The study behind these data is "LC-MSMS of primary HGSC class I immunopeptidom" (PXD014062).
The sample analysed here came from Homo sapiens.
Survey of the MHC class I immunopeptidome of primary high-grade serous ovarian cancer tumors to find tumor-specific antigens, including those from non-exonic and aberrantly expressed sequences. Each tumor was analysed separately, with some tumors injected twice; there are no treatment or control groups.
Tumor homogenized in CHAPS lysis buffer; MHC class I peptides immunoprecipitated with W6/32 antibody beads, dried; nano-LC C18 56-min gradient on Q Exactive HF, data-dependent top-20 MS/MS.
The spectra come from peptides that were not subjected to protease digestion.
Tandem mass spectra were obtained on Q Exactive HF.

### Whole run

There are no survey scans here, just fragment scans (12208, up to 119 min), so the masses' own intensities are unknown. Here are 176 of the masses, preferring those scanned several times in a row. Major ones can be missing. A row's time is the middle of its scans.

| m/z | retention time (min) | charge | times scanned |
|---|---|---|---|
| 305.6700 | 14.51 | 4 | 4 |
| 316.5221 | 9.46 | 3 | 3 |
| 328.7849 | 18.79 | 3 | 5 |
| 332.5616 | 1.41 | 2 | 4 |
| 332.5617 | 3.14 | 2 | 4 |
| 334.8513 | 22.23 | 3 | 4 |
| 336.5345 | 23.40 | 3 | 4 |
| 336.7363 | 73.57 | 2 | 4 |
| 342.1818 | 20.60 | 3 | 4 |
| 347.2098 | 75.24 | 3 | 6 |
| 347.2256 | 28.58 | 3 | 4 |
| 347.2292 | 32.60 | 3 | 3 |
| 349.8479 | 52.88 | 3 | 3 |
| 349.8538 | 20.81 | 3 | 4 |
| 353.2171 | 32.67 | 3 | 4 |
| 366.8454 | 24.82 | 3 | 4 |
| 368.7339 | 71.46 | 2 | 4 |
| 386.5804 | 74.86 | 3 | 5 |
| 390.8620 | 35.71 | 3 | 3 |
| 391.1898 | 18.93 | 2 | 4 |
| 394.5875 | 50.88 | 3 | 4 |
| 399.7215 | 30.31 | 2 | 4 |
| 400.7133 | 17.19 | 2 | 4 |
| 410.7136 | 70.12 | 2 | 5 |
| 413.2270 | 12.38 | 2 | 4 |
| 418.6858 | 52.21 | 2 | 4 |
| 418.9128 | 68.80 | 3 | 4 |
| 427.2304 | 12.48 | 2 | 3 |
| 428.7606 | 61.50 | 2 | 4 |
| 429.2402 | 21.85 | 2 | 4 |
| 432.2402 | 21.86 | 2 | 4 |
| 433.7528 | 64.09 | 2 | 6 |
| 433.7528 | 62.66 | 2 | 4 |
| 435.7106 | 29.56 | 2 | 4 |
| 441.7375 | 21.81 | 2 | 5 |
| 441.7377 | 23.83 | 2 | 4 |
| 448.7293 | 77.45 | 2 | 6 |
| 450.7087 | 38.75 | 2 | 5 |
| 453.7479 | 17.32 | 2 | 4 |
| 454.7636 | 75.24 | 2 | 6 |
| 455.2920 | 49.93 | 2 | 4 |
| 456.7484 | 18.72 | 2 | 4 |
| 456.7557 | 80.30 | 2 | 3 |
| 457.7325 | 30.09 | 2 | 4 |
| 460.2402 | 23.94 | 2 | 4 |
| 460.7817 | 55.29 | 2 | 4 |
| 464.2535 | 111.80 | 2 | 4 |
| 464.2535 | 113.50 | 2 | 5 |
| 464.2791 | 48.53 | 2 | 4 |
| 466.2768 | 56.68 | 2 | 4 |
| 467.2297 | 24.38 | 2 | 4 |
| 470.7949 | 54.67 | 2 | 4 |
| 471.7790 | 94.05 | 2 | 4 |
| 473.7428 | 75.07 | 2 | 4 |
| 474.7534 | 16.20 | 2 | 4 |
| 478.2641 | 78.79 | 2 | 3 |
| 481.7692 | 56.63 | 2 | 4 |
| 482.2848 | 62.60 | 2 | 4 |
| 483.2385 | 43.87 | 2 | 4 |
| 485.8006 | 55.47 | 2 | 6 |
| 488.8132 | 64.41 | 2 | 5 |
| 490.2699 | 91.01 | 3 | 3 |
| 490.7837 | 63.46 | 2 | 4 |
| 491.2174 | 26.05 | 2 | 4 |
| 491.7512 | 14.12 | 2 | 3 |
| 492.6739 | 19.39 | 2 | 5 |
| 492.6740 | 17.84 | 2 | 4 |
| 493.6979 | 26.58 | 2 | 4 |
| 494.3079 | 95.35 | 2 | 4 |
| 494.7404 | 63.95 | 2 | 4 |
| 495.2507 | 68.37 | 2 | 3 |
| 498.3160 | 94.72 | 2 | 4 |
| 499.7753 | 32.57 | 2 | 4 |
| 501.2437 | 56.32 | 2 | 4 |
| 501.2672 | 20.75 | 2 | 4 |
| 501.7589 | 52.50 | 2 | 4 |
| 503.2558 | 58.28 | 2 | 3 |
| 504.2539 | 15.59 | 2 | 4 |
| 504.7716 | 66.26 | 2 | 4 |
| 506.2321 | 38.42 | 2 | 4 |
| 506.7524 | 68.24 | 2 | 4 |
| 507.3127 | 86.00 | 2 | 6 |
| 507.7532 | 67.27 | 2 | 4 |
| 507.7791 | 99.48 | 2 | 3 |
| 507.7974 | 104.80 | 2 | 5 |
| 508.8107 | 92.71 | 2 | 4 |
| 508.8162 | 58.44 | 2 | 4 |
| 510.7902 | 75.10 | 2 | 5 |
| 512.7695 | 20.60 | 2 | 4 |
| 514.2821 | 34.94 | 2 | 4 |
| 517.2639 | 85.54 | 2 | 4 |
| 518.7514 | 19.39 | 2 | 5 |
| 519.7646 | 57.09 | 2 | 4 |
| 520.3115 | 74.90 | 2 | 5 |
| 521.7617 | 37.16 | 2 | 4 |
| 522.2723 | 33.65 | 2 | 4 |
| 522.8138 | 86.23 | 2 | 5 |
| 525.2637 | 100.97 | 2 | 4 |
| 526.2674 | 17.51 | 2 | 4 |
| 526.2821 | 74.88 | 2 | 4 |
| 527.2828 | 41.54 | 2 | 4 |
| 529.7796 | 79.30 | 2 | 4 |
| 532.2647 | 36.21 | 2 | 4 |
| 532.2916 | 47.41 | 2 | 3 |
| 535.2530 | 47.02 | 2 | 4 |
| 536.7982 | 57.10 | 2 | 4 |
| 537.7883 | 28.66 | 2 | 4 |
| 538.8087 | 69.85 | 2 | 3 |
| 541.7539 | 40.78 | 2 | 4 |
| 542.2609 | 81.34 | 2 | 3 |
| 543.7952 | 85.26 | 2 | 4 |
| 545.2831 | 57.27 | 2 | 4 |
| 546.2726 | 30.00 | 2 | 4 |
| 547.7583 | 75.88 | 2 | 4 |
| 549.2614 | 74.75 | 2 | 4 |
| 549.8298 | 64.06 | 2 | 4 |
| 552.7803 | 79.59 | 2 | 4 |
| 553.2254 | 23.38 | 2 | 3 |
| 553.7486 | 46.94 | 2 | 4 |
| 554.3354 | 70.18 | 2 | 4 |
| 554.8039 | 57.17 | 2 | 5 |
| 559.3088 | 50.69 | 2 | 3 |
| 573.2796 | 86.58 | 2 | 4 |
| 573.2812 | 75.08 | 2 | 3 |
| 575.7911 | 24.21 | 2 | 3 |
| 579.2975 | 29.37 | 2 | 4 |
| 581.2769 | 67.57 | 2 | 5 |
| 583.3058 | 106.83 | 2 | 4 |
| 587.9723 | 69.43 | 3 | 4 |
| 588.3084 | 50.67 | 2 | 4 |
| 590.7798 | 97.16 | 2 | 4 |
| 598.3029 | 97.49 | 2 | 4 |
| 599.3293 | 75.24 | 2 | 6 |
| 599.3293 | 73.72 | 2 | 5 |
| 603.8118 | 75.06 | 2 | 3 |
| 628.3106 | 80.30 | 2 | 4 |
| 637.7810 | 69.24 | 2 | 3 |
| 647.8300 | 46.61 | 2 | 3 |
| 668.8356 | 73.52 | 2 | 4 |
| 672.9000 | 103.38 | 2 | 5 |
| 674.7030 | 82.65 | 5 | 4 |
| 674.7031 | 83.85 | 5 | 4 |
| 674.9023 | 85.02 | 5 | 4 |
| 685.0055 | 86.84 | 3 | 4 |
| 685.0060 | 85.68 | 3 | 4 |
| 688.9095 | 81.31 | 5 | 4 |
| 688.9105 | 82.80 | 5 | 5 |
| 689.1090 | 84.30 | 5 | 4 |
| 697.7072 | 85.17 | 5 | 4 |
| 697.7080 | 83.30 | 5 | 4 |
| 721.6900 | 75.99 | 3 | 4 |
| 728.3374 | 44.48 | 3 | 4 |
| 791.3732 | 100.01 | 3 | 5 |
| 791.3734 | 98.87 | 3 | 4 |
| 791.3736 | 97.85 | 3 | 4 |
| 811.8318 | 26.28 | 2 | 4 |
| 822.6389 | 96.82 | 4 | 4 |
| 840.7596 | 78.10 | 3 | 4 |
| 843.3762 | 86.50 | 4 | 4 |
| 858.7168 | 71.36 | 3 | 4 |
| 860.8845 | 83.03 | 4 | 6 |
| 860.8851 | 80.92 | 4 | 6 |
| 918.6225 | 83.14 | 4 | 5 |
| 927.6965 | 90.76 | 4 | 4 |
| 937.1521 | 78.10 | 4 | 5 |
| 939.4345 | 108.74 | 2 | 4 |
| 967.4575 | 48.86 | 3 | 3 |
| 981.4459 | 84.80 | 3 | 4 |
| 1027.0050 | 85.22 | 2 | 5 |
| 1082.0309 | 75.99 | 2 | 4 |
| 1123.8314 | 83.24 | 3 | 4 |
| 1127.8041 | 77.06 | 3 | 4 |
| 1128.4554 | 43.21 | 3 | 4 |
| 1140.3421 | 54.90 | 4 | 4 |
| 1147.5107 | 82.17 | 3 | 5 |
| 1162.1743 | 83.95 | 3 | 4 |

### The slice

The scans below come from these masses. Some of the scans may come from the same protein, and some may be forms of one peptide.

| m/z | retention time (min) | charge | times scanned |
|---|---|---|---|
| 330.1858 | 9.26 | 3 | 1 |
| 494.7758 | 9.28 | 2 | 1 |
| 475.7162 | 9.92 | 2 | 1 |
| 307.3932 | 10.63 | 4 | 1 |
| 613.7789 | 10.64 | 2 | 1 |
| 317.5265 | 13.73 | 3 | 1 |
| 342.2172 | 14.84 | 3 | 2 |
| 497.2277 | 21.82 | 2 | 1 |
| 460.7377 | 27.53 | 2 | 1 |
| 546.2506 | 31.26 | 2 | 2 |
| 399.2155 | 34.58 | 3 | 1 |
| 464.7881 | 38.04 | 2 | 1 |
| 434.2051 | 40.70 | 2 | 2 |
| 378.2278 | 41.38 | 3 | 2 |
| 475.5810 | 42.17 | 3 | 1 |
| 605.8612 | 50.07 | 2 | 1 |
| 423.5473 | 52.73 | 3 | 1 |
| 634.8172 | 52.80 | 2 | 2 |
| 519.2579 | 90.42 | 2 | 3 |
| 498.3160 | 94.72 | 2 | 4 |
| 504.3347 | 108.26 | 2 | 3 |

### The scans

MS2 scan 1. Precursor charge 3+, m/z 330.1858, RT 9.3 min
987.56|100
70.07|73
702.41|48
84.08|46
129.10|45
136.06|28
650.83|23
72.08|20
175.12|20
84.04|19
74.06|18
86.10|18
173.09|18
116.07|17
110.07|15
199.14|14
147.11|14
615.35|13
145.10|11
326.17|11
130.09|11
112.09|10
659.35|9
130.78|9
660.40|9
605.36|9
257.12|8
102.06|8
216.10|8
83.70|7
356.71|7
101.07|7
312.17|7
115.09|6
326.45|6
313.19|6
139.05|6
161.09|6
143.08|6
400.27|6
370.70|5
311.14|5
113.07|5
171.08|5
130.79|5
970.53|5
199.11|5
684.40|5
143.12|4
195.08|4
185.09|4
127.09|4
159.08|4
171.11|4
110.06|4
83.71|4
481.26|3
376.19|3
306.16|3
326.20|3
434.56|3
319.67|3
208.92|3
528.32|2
Peak identities: 147.11 [y1]; 74.06 [y1^2]; 605.36 [y5]; 702.41 [y6]; 173.09 [b2]; 129.10 [y1-H2O]; 130.09 [y1-NH3]; 116.07 [y2-NH3^2]; 684.40 [y6-H2O]; 145.10 [a2]; 70.07 [Imm-P]; 84.04 [Imm-Q-NH3]; 84.08 [Imm-K-NH3]; 101.07 [Imm-Q]
Interpretation: ATNPTQKTK
How sure: very strong, 99%
Close rivals: n/a
From: Complement C2 (C2, P06681)

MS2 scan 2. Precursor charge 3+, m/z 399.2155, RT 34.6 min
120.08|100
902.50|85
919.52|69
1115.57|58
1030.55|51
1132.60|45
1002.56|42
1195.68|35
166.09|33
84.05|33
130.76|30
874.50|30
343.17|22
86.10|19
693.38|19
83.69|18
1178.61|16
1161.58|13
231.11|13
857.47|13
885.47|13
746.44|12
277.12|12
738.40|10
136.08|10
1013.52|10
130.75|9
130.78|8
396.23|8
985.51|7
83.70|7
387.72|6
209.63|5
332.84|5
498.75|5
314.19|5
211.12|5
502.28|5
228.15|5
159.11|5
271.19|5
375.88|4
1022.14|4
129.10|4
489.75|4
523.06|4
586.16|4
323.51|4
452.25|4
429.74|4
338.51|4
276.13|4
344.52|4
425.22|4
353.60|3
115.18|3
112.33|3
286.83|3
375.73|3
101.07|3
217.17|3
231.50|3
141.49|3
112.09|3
Peak identities: 166.09 [y1]; 228.15 [b2]; 343.17 [b3]; 314.19 [b5^2]; 387.72 [b6^2]; 902.50 [b7]; 1030.55 [b8]; 276.13 [y2-H2O]; 277.12 [y2-NH3]; 211.12 [b2-NH3]; 885.47 [b7-NH3]; 874.50 [a7]; 1002.56 [a8]; 84.05 [Imm-Q-NH3]; 101.07 [Imm-Q]; 112.09 [Imm-R-NH3]; 120.08 [Imm-F]
Interpretation: ARDKRFQQF
How sure: very strong, 99%
Close rivals: n/a
From: Rho guanine nucleotide exchange factor 2 (ARHGEF2, Q92974)

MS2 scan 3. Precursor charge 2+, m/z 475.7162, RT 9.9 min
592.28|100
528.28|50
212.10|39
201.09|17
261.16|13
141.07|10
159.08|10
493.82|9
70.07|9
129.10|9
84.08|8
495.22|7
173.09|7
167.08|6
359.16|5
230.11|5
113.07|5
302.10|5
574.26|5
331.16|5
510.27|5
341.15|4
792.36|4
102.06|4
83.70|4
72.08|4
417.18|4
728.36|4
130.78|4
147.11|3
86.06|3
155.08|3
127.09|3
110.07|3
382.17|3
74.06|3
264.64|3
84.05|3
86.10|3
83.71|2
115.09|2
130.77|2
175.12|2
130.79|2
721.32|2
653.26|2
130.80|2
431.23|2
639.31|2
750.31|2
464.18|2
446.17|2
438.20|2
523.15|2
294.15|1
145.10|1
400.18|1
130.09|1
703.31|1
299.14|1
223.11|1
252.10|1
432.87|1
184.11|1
Peak identities: 147.11 [y1]; 294.15 [y2]; 438.20 [y4]; 495.22 [y5]; 592.28 [y6]; 721.32 [y7]; 792.36 [y8]; 159.08 [b2]; 230.11 [b3]; 359.16 [b4]; 129.10 [y1-H2O]; 130.09 [y1-NH3]; 431.23 [y5-CH4SO]; 528.28 [y6-CH4SO]; 574.26 [y6-H2O]; 703.31 [y7-H2O]; 728.36 [y8-CH4SO]; 141.07 [b2-H2O]; 212.10 [b3-H2O]; 341.15 [b4-H2O]; 331.16 [a4]; 127.09 [int(PG-CO)]; 145.10 [int(TA-CO)]; 155.08 [int(PG)]; 173.09 [int(TA)]; 201.09 [int(AE)]; 299.14 [int(PGGS)]; 446.17 [int(PGGSM[Oxidation])]; 70.07 [Imm-P]; 74.06 [Imm-T]; 84.05 [Imm-E-H2O]; 84.08 [Imm-K-NH3]; 102.06 [Imm-E]
Interpretation: GTAEPGGSM[Oxidation]K
How sure: very strong, 99%
Close rivals: n/a
From: Smoothelin (SMTN, P53814)

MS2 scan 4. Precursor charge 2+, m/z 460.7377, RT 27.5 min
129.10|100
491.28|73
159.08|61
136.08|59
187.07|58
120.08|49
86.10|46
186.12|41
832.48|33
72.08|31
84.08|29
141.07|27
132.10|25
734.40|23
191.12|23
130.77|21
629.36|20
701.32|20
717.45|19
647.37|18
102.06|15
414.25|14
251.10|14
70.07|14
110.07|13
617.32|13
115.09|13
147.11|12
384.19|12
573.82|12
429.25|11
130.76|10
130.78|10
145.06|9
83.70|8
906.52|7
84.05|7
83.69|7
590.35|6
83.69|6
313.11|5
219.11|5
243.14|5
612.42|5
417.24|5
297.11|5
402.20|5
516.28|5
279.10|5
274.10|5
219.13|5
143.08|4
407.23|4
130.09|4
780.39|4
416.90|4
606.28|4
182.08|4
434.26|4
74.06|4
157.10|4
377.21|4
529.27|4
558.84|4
Peak identities: 132.10 [y1]; 219.13 [y2]; 434.26 [y4]; 491.28 [y5]; 590.35 [y6]; 647.37 [y7]; 734.40 [y8]; 187.07 [b2]; 274.10 [b3]; 629.36 [y7-H2O]; 313.11 [b4-H2O]; 159.08 [a2]; 72.08 [Imm-V]; 84.05 [Imm-E-H2O]; 84.08 [Imm-K-NH3]; 86.10 [Imm-L/I]; 102.06 [Imm-E]
Interpretation: GESGVGKSSL
How sure: very strong, 99%
Close rivals: n/a
From: Ras-related protein Rab-18 (RAB18, Q9NP72)

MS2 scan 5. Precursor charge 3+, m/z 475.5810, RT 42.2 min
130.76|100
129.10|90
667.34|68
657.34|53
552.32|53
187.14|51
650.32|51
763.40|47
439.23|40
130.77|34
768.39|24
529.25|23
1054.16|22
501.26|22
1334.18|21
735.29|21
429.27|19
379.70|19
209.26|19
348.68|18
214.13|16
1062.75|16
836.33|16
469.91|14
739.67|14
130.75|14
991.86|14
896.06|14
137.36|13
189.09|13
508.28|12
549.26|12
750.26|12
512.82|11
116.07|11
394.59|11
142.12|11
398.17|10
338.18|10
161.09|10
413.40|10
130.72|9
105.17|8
Peak identities: 338.18 [y2]; 439.23 [y3]; 552.32 [y4]; 667.34 [y5]; 768.39 [y6]; 214.13 [b2]; 529.25 [b4]; 657.34 [b5]; 379.70 [b6^2]; 650.32 [y5-NH3]; 501.26 [a4]; 469.91 [p-NH3^3]
Interpretation: GRWEKTDLTYR
How sure: very strong, 99%
Close rivals: n/a
From: Stromelysin-3 (MMP11, P24347)

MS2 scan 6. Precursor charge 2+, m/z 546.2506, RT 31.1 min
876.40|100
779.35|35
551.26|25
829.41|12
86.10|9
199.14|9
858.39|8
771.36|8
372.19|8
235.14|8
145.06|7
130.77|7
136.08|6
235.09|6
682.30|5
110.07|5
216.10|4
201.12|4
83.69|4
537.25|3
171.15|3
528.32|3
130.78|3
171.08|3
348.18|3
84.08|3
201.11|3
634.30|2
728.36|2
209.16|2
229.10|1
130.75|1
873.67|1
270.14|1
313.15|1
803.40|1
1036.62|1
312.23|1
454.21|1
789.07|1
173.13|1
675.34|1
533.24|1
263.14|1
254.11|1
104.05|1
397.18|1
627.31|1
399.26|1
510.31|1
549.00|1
Peak identities: 397.18 [y4]; 454.21 [y5]; 551.26 [y6]; 682.30 [y7]; 779.35 [y8]; 876.40 [y9]; 145.06 [b2]; 216.10 [b3]; 313.15 [b4]; 533.24 [y6-H2O]; 858.39 [y9-H2O]; 201.11 [int(PM-CO)]; 229.10 [int(PM)]; 537.25 [int(PPMPGG)]; 104.05 [Imm-M]; 110.07 [Imm-H]
Interpretation: SGAPPMPGGPHS
How sure: very strong, 99%
Close rivals: n/a
From: MAPK-interacting and spindle-stabilizing protein-like (MAPK1IP1L, Q8NDC0)

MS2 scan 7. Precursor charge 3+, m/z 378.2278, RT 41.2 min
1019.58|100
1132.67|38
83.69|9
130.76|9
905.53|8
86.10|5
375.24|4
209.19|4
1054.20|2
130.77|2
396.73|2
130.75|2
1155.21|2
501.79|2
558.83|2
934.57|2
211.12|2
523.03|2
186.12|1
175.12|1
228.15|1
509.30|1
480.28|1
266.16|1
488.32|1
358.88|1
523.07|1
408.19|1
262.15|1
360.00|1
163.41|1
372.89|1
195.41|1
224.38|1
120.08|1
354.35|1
Peak identities: 375.24 [y3]; 488.32 [y4]; 905.53 [y7]; 228.15 [b2]; 266.16 [b4^2]; 211.12 [b2-NH3]; 1132.67 [p]; 86.10 [Imm-L/I]; 120.08 [Imm-F]
Interpretation: ARFRNISRI
How sure: strong, 90%
Close rivals: n/a

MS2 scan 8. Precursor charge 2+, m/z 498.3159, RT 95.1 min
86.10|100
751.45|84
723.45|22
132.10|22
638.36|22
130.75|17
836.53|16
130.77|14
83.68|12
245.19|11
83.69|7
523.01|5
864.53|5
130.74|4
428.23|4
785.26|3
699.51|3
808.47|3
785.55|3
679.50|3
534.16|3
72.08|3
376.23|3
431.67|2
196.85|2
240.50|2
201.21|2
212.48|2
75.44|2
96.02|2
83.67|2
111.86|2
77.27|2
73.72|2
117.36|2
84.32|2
Peak identities: none made
Interpretation: unknown

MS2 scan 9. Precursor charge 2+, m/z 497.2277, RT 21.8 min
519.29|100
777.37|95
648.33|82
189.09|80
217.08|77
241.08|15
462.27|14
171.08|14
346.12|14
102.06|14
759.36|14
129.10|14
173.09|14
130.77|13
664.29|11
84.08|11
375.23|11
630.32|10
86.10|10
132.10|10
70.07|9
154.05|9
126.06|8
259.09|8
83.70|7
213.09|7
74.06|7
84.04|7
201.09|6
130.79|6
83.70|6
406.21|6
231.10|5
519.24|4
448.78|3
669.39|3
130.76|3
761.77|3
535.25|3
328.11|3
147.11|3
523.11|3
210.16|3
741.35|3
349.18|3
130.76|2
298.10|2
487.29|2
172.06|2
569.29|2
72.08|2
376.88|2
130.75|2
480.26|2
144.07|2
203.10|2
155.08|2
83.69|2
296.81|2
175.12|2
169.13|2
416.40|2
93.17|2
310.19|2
Peak identities: 132.10 [y1]; 375.23 [y3]; 462.27 [y4]; 519.29 [y5]; 648.33 [y6]; 777.37 [y7]; 217.08 [b2]; 346.12 [b3]; 630.32 [y6-H2O]; 759.36 [y7-H2O]; 328.11 [b3-H2O]; 189.09 [a2]; 231.10 [int(EE-CO)]; 241.08 [int(EE-H2O)]; 259.09 [int(EE)]; 84.04 [Imm-E-H2O]; 86.10 [Imm-L/I]; 102.06 [Imm-E]
Interpretation: SEEEGSSRL
How sure: very strong, 99%
Close rivals: n/a
From: Rho guanine nucleotide exchange factor 2 (ARHGEF2, Q92974)

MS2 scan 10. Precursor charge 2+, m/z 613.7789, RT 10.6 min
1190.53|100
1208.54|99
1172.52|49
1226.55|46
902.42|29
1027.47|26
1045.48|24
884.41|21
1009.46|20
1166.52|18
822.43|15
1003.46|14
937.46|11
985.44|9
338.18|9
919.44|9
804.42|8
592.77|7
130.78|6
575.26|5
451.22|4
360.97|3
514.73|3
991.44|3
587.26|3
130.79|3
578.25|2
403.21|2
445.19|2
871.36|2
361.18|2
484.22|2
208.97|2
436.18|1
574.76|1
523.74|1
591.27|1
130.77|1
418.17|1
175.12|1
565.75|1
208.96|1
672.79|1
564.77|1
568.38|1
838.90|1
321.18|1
Peak identities: 338.18 [y2]; 822.43 [y6]; 937.46 [y7]; 445.19 [b8^2]; 1045.48 [b9]; 436.18 [y3-NH3]; 804.42 [y6-H2O]; 919.44 [y7-H2O]; 871.36 [b8-H2O]; 1027.47 [b9-H2O]; 514.73 [b9-NH3^2]; 1226.55 [p]
Interpretation: SSDDRRGDRY
How sure: strong, 90%
Close rivals: n/a
From: RNA-binding protein 5 (RBM5, P52756)

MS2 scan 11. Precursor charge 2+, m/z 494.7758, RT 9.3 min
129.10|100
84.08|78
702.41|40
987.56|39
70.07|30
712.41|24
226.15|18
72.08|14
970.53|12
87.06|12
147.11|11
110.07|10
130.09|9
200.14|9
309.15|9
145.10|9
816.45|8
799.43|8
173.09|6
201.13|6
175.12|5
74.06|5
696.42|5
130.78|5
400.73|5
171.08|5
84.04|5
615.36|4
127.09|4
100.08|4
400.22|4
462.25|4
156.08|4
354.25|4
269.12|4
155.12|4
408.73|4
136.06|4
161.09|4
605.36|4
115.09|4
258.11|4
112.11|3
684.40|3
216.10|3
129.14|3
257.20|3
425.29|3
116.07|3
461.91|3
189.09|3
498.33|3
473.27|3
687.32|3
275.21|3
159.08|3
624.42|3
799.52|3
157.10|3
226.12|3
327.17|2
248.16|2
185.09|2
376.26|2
The same neutral mass as scan 1, in a different charge state and at about the same time. The peaks in common include scan 1's b2, y1, y5 and y6.
Peak identities: 147.11 [y1]; 248.16 [y2]; 376.26 [y3]; 605.36 [y5]; 702.41 [y6]; 816.45 [y7]; 408.73 [y7^2]; 173.09 [b2]; 129.10 [y1-H2O]; 130.09 [y1-NH3]; 684.40 [y6-H2O]; 799.43 [y7-NH3]; 400.22 [y7-NH3^2]; 269.12 [b3-H2O]; 145.10 [a2]; 309.15 [int(PTQ-H2O)]; 327.17 [int(PTQ)]; 70.07 [Imm-P]; 74.06 [Imm-T]; 84.04 [Imm-Q-NH3]; 84.08 [Imm-K-NH3]; 87.06 [Imm-N]
Interpretation: ATNPTQKTK
How sure: very strong, 99%
Close rivals: n/a
From: Complement C2 (C2, P06681)

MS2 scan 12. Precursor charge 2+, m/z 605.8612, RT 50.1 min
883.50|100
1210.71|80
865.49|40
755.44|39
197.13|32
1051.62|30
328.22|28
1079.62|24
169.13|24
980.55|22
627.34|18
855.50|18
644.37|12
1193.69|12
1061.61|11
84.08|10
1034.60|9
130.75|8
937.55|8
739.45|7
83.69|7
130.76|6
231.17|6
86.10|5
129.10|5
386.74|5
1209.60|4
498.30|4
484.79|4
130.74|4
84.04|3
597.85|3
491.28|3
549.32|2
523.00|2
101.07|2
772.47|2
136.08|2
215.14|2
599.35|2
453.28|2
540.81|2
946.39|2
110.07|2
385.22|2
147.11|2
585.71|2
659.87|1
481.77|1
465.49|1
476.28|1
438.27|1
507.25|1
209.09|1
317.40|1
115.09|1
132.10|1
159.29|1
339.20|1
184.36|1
Peak identities: 132.10 [y1]; 231.17 [y2]; 328.22 [y3]; 385.22 [b3]; 498.30 [b4]; 627.34 [b5]; 755.44 [b6]; 883.50 [b7]; 980.55 [b8]; 1079.62 [b9]; 438.27 [y4-H2O]; 865.49 [b7-H2O]; 481.77 [b8-H2O^2]; 1061.61 [b9-H2O]; 599.35 [a5]; 855.50 [a7]; 1051.62 [a9]; 1210.71 [p]; 169.13 [int(PV-CO)]; 197.13 [int(PV)]; 453.28 [int(KQPV)]; 84.04 [Imm-E-H2O]; 84.08 [Imm-K-NH3]; 86.10 [Imm-L/I]; 101.07 [Imm-Q]
Interpretation: REVLEKQPVL
How sure: very strong, 99%
Close rivals: n/a
From: Proteasome subunit beta type-4 (PSMB4, P28070)

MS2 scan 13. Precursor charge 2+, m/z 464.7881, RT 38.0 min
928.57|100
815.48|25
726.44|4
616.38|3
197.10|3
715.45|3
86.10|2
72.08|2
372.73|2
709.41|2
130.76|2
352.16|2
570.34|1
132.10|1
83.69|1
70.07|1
Peak identities: 132.10 [y1]; 815.48 [y8]; 570.34 [b6]; 726.44 [b7]; 709.41 [b7-NH3]; 928.57 [p]; 86.10 [Imm-L/I]
Interpretation: LRSAAARAL
How sure: weak, 55%
Close rivals: LTARQRAL [weak, 40%]
More than one peptide fits the precursor and some of the fragments.
From: Stromelysin-3 (MMP11, P24347), if the peptide is right

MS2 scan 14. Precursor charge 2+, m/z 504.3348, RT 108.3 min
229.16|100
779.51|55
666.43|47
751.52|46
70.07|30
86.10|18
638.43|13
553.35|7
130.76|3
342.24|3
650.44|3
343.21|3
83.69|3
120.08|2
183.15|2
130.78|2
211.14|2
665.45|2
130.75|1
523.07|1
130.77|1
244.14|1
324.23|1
Peak identities: 229.16 [y2]; 342.24 [y3]; 244.14 [b2]; 343.21 [b3]; 553.35 [b5]; 666.43 [b6]; 779.51 [b7]; 211.14 [y2-H2O]; 324.23 [y3-H2O]; 638.43 [a6]; 751.52 [a7]; 70.07 [Imm-P]; 86.10 [Imm-L/I]
Interpretation: SRVPLLLPL
How sure: very strong, 99%
Close rivals: n/a
From: Vasorin (VASN, Q6EMK4)

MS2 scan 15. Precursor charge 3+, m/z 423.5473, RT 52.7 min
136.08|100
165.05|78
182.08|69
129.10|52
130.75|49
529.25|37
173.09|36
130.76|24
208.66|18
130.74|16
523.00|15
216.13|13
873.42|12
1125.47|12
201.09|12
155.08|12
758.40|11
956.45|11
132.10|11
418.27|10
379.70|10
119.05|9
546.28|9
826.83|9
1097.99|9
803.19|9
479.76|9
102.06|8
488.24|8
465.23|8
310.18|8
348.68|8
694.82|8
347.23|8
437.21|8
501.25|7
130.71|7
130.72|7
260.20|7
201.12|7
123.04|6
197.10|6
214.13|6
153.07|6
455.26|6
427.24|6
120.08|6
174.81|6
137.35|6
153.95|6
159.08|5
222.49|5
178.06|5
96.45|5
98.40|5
Compared with scan 5, this peptide measures about 156.10 Da lighter. The peaks in common include that scan's b2, b4 and b6^2. Shifted by that mass: scan 5's y2 to 182.08 (y1 here).
Peak identities: 182.08 [y1]; 214.13 [b2]; 529.25 [b4]; 758.40 [b6]; 379.70 [b6^2]; 873.42 [b7]; 437.21 [b7^2]; 197.10 [b2-NH3]; 501.25 [a4]; 102.06 [Imm-E]; 136.08 [Imm-Y]
Interpretation: GRWEKTDLTY
How sure: very strong, 99%
Close rivals: n/a
From: Stromelysin-3 (MMP11, P24347)

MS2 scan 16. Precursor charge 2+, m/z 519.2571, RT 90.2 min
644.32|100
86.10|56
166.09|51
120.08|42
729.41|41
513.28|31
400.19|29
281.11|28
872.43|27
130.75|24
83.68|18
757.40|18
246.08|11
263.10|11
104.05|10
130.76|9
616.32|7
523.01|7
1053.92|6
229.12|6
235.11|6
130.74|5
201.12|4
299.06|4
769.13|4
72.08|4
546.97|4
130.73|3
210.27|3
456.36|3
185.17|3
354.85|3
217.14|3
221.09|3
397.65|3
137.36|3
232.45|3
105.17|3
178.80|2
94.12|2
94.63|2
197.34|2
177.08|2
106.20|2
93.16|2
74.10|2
Peak identities: 166.09 [y1]; 281.11 [y2]; 400.19 [b4]; 513.28 [b5]; 644.32 [b6]; 757.40 [b7]; 872.43 [b8]; 263.10 [y2-H2O]; 616.32 [a6]; 729.41 [a7]; 201.12 [int(DI-CO)]; 229.12 [int(DI)]; 86.10 [Imm-L/I]; 104.05 [Imm-M]; 120.08 [Imm-F]
Interpretation: GRADIMIDF
How sure: very strong, 99%
Close rivals: n/a
From: Stromelysin-3 (MMP11, P24347)

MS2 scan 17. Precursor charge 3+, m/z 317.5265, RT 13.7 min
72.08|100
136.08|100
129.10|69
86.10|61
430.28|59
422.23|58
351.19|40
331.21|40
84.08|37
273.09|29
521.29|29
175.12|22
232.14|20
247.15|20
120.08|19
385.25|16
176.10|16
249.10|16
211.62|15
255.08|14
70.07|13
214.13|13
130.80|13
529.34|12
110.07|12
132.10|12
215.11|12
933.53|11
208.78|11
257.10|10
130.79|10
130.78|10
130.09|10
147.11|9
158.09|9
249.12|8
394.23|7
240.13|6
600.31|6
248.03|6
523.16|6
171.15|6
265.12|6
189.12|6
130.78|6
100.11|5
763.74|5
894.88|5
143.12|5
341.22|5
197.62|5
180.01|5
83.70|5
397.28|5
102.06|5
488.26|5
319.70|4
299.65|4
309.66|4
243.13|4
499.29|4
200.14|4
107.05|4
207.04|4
Peak identities: 175.12 [y1]; 232.14 [y2]; 331.21 [y3]; 430.28 [y4]; 529.34 [y5]; 214.13 [b2]; 351.19 [b3]; 176.10 [b3^2]; 422.23 [b4]; 211.62 [b4^2]; 521.29 [b5]; 158.09 [y1-NH3]; 215.11 [y2-NH3]; 394.23 [a4]; 72.08 [Imm-V]; 110.07 [Imm-H]
Interpretation: GRHAVVVGR
How sure: very strong, 99%
Close rivals: n/a
From: C-1-tetrahydrofolate synthase, cytoplasmic (MTHFD1, P11586)

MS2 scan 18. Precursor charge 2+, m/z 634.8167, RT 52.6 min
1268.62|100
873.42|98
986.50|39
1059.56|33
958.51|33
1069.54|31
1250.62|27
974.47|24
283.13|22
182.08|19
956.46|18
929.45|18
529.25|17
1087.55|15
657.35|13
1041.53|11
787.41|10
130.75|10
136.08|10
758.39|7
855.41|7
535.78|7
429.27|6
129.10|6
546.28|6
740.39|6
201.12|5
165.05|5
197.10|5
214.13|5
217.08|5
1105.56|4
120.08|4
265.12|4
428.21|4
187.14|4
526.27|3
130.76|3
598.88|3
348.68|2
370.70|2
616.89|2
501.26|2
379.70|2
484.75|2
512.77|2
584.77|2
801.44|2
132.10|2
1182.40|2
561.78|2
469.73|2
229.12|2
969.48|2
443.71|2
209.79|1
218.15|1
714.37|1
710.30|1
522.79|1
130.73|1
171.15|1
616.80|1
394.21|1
Same neutral mass as scan 15, in a different charge state and at about the same time. Shared peaks include that scan's b2, b4, b6, b6^2, b7 and y1.
Peak identities: 182.08 [y1]; 283.13 [y2]; 740.39 [y6]; 370.70 [y6^2]; 214.13 [b2]; 529.25 [b4]; 657.35 [b5]; 758.39 [b6]; 379.70 [b6^2]; 873.42 [b7]; 986.50 [b8]; 1087.55 [b9]; 265.12 [y2-H2O]; 197.10 [b2-NH3]; 855.41 [b7-H2O]; 428.21 [b7-H2O^2]; 969.48 [b8-NH3]; 484.75 [b8-H2O^2]; 1069.54 [b9-H2O]; 501.26 [a4]; 958.51 [a8]; 1059.56 [a9]; 1268.62 [p]; 201.12 [int(DL-CO)]; 217.08 [int(TD)]; 229.12 [int(DL)]; 136.08 [Imm-Y]
Interpretation: GRWEKTDLTY
How sure: very strong, 99%
Close rivals: n/a
From: Stromelysin-3 (MMP11, P24347)

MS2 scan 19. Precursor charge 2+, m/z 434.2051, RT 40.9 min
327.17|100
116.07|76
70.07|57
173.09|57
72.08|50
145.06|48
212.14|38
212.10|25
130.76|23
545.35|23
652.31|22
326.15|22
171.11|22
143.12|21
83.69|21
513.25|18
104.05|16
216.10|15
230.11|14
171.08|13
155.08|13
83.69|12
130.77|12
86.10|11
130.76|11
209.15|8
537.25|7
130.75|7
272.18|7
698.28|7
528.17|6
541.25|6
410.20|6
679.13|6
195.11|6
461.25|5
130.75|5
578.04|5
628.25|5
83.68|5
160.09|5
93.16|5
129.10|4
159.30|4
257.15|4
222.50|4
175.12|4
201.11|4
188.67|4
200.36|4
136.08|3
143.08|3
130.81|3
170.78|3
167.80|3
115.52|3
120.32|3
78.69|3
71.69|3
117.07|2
Against scan 6, the neutral mass is about 224.09 Da lighter. Shared peaks include scan 6's b2 and b3. Moved by the same mass: scan 6's y4 to 173.09 (y2 here), y5 to 230.11 (y3 here), y6 to 327.17 (y4 here), y9 to 652.31 (y7 here).
Peak identities: 116.07 [y1]; 173.09 [y2]; 230.11 [y3]; 327.17 [y4]; 652.31 [y7]; 145.06 [b2]; 216.10 [b3]; 410.20 [b5]; 541.25 [b6]; 155.08 [y2-H2O]; 212.10 [y3-H2O]; 117.07 [a2]; 513.25 [a6]; 195.11 [int(PP)]; 326.15 [int(PPM)]; 537.25 [int(PPMPGG)]; 70.07 [Imm-P]; 104.05 [Imm-M]
Interpretation: SGAPPMPGGP
How sure: very strong, 99%
Close rivals: n/a
From: MAPK-interacting and spindle-stabilizing protein-like (MAPK1IP1L, Q8NDC0)

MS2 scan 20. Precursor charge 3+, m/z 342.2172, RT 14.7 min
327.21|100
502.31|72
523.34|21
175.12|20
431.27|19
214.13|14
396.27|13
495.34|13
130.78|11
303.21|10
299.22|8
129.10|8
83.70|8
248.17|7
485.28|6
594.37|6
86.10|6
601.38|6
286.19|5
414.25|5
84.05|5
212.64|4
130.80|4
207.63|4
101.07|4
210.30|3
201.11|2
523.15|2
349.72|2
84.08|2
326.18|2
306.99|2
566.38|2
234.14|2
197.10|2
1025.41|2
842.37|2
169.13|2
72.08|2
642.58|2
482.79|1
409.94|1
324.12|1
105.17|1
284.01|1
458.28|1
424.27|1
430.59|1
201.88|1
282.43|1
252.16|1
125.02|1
Peak identities: 175.12 [y1]; 303.21 [y2]; 431.27 [y3]; 502.31 [y4]; 601.38 [y5]; 349.72 [y6^2]; 214.13 [b2]; 327.21 [b3]; 424.27 [b4]; 212.64 [b4^2]; 523.34 [b5]; 594.37 [b6]; 286.19 [y2-NH3]; 414.25 [y3-NH3]; 207.63 [y3-NH3^2]; 485.28 [y4-NH3]; 197.10 [b2-NH3]; 299.22 [a3]; 396.27 [a4]; 495.34 [a5]; 566.38 [a6]; 72.08 [Imm-V]; 84.05 [Imm-Q-NH3]; 84.08 [Imm-K-NH3]; 86.10 [Imm-L/I]; 101.07 [Imm-Q]
Interpretation: GRIPVAQKR
How sure: very strong, 99%
Close rivals: n/a
From: Myeloid cell nuclear differentiation antigen (MNDA, P41218)

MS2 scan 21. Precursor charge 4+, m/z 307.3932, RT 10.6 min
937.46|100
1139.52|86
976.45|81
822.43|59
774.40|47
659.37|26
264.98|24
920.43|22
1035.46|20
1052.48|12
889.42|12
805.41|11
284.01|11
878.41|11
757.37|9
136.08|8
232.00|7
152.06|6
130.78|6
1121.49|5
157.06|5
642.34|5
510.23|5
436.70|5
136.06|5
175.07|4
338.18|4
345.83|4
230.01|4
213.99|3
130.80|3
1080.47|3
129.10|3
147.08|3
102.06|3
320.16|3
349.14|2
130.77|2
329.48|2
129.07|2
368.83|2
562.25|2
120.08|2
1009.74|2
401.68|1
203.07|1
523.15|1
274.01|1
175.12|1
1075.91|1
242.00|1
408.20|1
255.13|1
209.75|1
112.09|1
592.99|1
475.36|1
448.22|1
Same neutral mass as scan 10, at another charge and at about the same time. Shared peaks include that scan's y2, y6 and y7.
Peak identities: 338.18 [y2]; 510.23 [y4]; 822.43 [y6]; 937.46 [y7]; 1052.48 [y8]; 1139.52 [y9]; 175.07 [b2]; 805.41 [y6-NH3]; 920.43 [y7-NH3]; 1035.46 [y8-NH3]; 157.06 [b2-H2O]; 147.08 [a2]; 203.07 [int(SD)]; 112.09 [Imm-R-NH3]; 136.08 [Imm-Y]
Interpretation: SSDDRRGDRY
How sure: very strong, 99%
Close rivals: n/a
From: RNA-binding protein 5 (RBM5, P52756)

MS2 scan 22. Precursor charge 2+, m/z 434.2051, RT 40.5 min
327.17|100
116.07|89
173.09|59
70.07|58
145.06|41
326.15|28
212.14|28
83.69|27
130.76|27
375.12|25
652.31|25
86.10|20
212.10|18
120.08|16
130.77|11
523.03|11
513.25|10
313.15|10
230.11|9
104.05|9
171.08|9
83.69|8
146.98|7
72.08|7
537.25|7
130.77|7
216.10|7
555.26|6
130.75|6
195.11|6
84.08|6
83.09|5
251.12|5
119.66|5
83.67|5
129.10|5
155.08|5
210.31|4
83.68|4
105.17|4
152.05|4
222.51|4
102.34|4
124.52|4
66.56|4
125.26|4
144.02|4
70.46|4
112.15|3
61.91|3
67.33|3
The same precursor as scan 19 and at about the same time. Recurring here: that scan's b2, b3, y1, y2, y3, y4 and y7.
Peak identities: 116.07 [y1]; 173.09 [y2]; 230.11 [y3]; 327.17 [y4]; 555.26 [y6]; 652.31 [y7]; 145.06 [b2]; 216.10 [b3]; 313.15 [b4]; 155.08 [y2-H2O]; 212.10 [y3-H2O]; 195.11 [int(PP)]; 326.15 [int(PPM)]; 537.25 [int(PPMPGG)]; 70.07 [Imm-P]; 104.05 [Imm-M]
Interpretation: SGAPPMPGGP
How sure: very strong, 99%
Close rivals: n/a
From: MAPK-interacting and spindle-stabilizing protein-like (MAPK1IP1L, Q8NDC0)

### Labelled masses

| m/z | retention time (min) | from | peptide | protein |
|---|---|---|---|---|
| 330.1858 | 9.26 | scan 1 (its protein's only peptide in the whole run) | ATNPTQKTK | C2 (rests on one peptide) |
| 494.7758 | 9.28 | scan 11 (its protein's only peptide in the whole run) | ATNPTQKTK | C2 (rests on one peptide) |
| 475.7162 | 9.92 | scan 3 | GTAEPGGSM[Oxidation]K | SMTN |
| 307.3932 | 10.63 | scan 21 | SSDDRRGDRY | RBM5 |
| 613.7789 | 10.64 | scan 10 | SSDDRRGDRY | RBM5 |
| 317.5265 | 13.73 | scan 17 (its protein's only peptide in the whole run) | GRHAVVVGR | MTHFD1 (rests on one peptide) |
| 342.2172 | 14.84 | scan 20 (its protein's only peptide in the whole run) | GRIPVAQKR | MNDA (rests on one peptide) |
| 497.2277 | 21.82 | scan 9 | SEEEGSSRL | ARHGEF2 |
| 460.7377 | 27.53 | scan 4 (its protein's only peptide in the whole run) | GESGVGKSSL | RAB18 (rests on one peptide) |
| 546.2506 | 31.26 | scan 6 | SGAPPMPGGPHS | MAPK1IP1L |
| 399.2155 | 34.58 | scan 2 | ARDKRFQQF | ARHGEF2 |
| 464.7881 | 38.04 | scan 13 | LRSAAARAL (uncertain) | MMP11, if the peptide is right |
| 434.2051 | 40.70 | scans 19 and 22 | SGAPPMPGGP | MAPK1IP1L |
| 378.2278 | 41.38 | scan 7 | ARFRNISRI | - |
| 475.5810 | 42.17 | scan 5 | GRWEKTDLTYR | MMP11 |
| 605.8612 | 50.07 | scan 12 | REVLEKQPVL | PSMB4 |
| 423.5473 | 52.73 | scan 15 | GRWEKTDLTY | MMP11 |
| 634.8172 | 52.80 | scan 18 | GRWEKTDLTY | MMP11 |
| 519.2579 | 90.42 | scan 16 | GRADIMIDF | MMP11 |
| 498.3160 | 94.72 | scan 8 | unlabelled | - |
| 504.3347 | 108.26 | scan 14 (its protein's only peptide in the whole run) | SRVPLLLPL | VASN (rests on one peptide) |

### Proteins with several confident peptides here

- Scans 2 and 9: 2 peptides of Rho guanine nucleotide exchange factor 2 (ARHGEF2, Q92974). These scans cover residues 357-365 and 947-955 of its 986 residues.
- Scans 5, 15, 16 and 18: 3 peptides of Stromelysin-3 (MMP11, P24347). These scans cover residues 103-113 and 151-159 of its 488 residues. Scan 13 may belong here too.
- Scans 6, 19 and 22: 2 peptides of MAPK-interacting and spindle-stabilizing protein-like (MAPK1IP1L, Q8NDC0). These scans cover residues 232-243 of its 245 residues.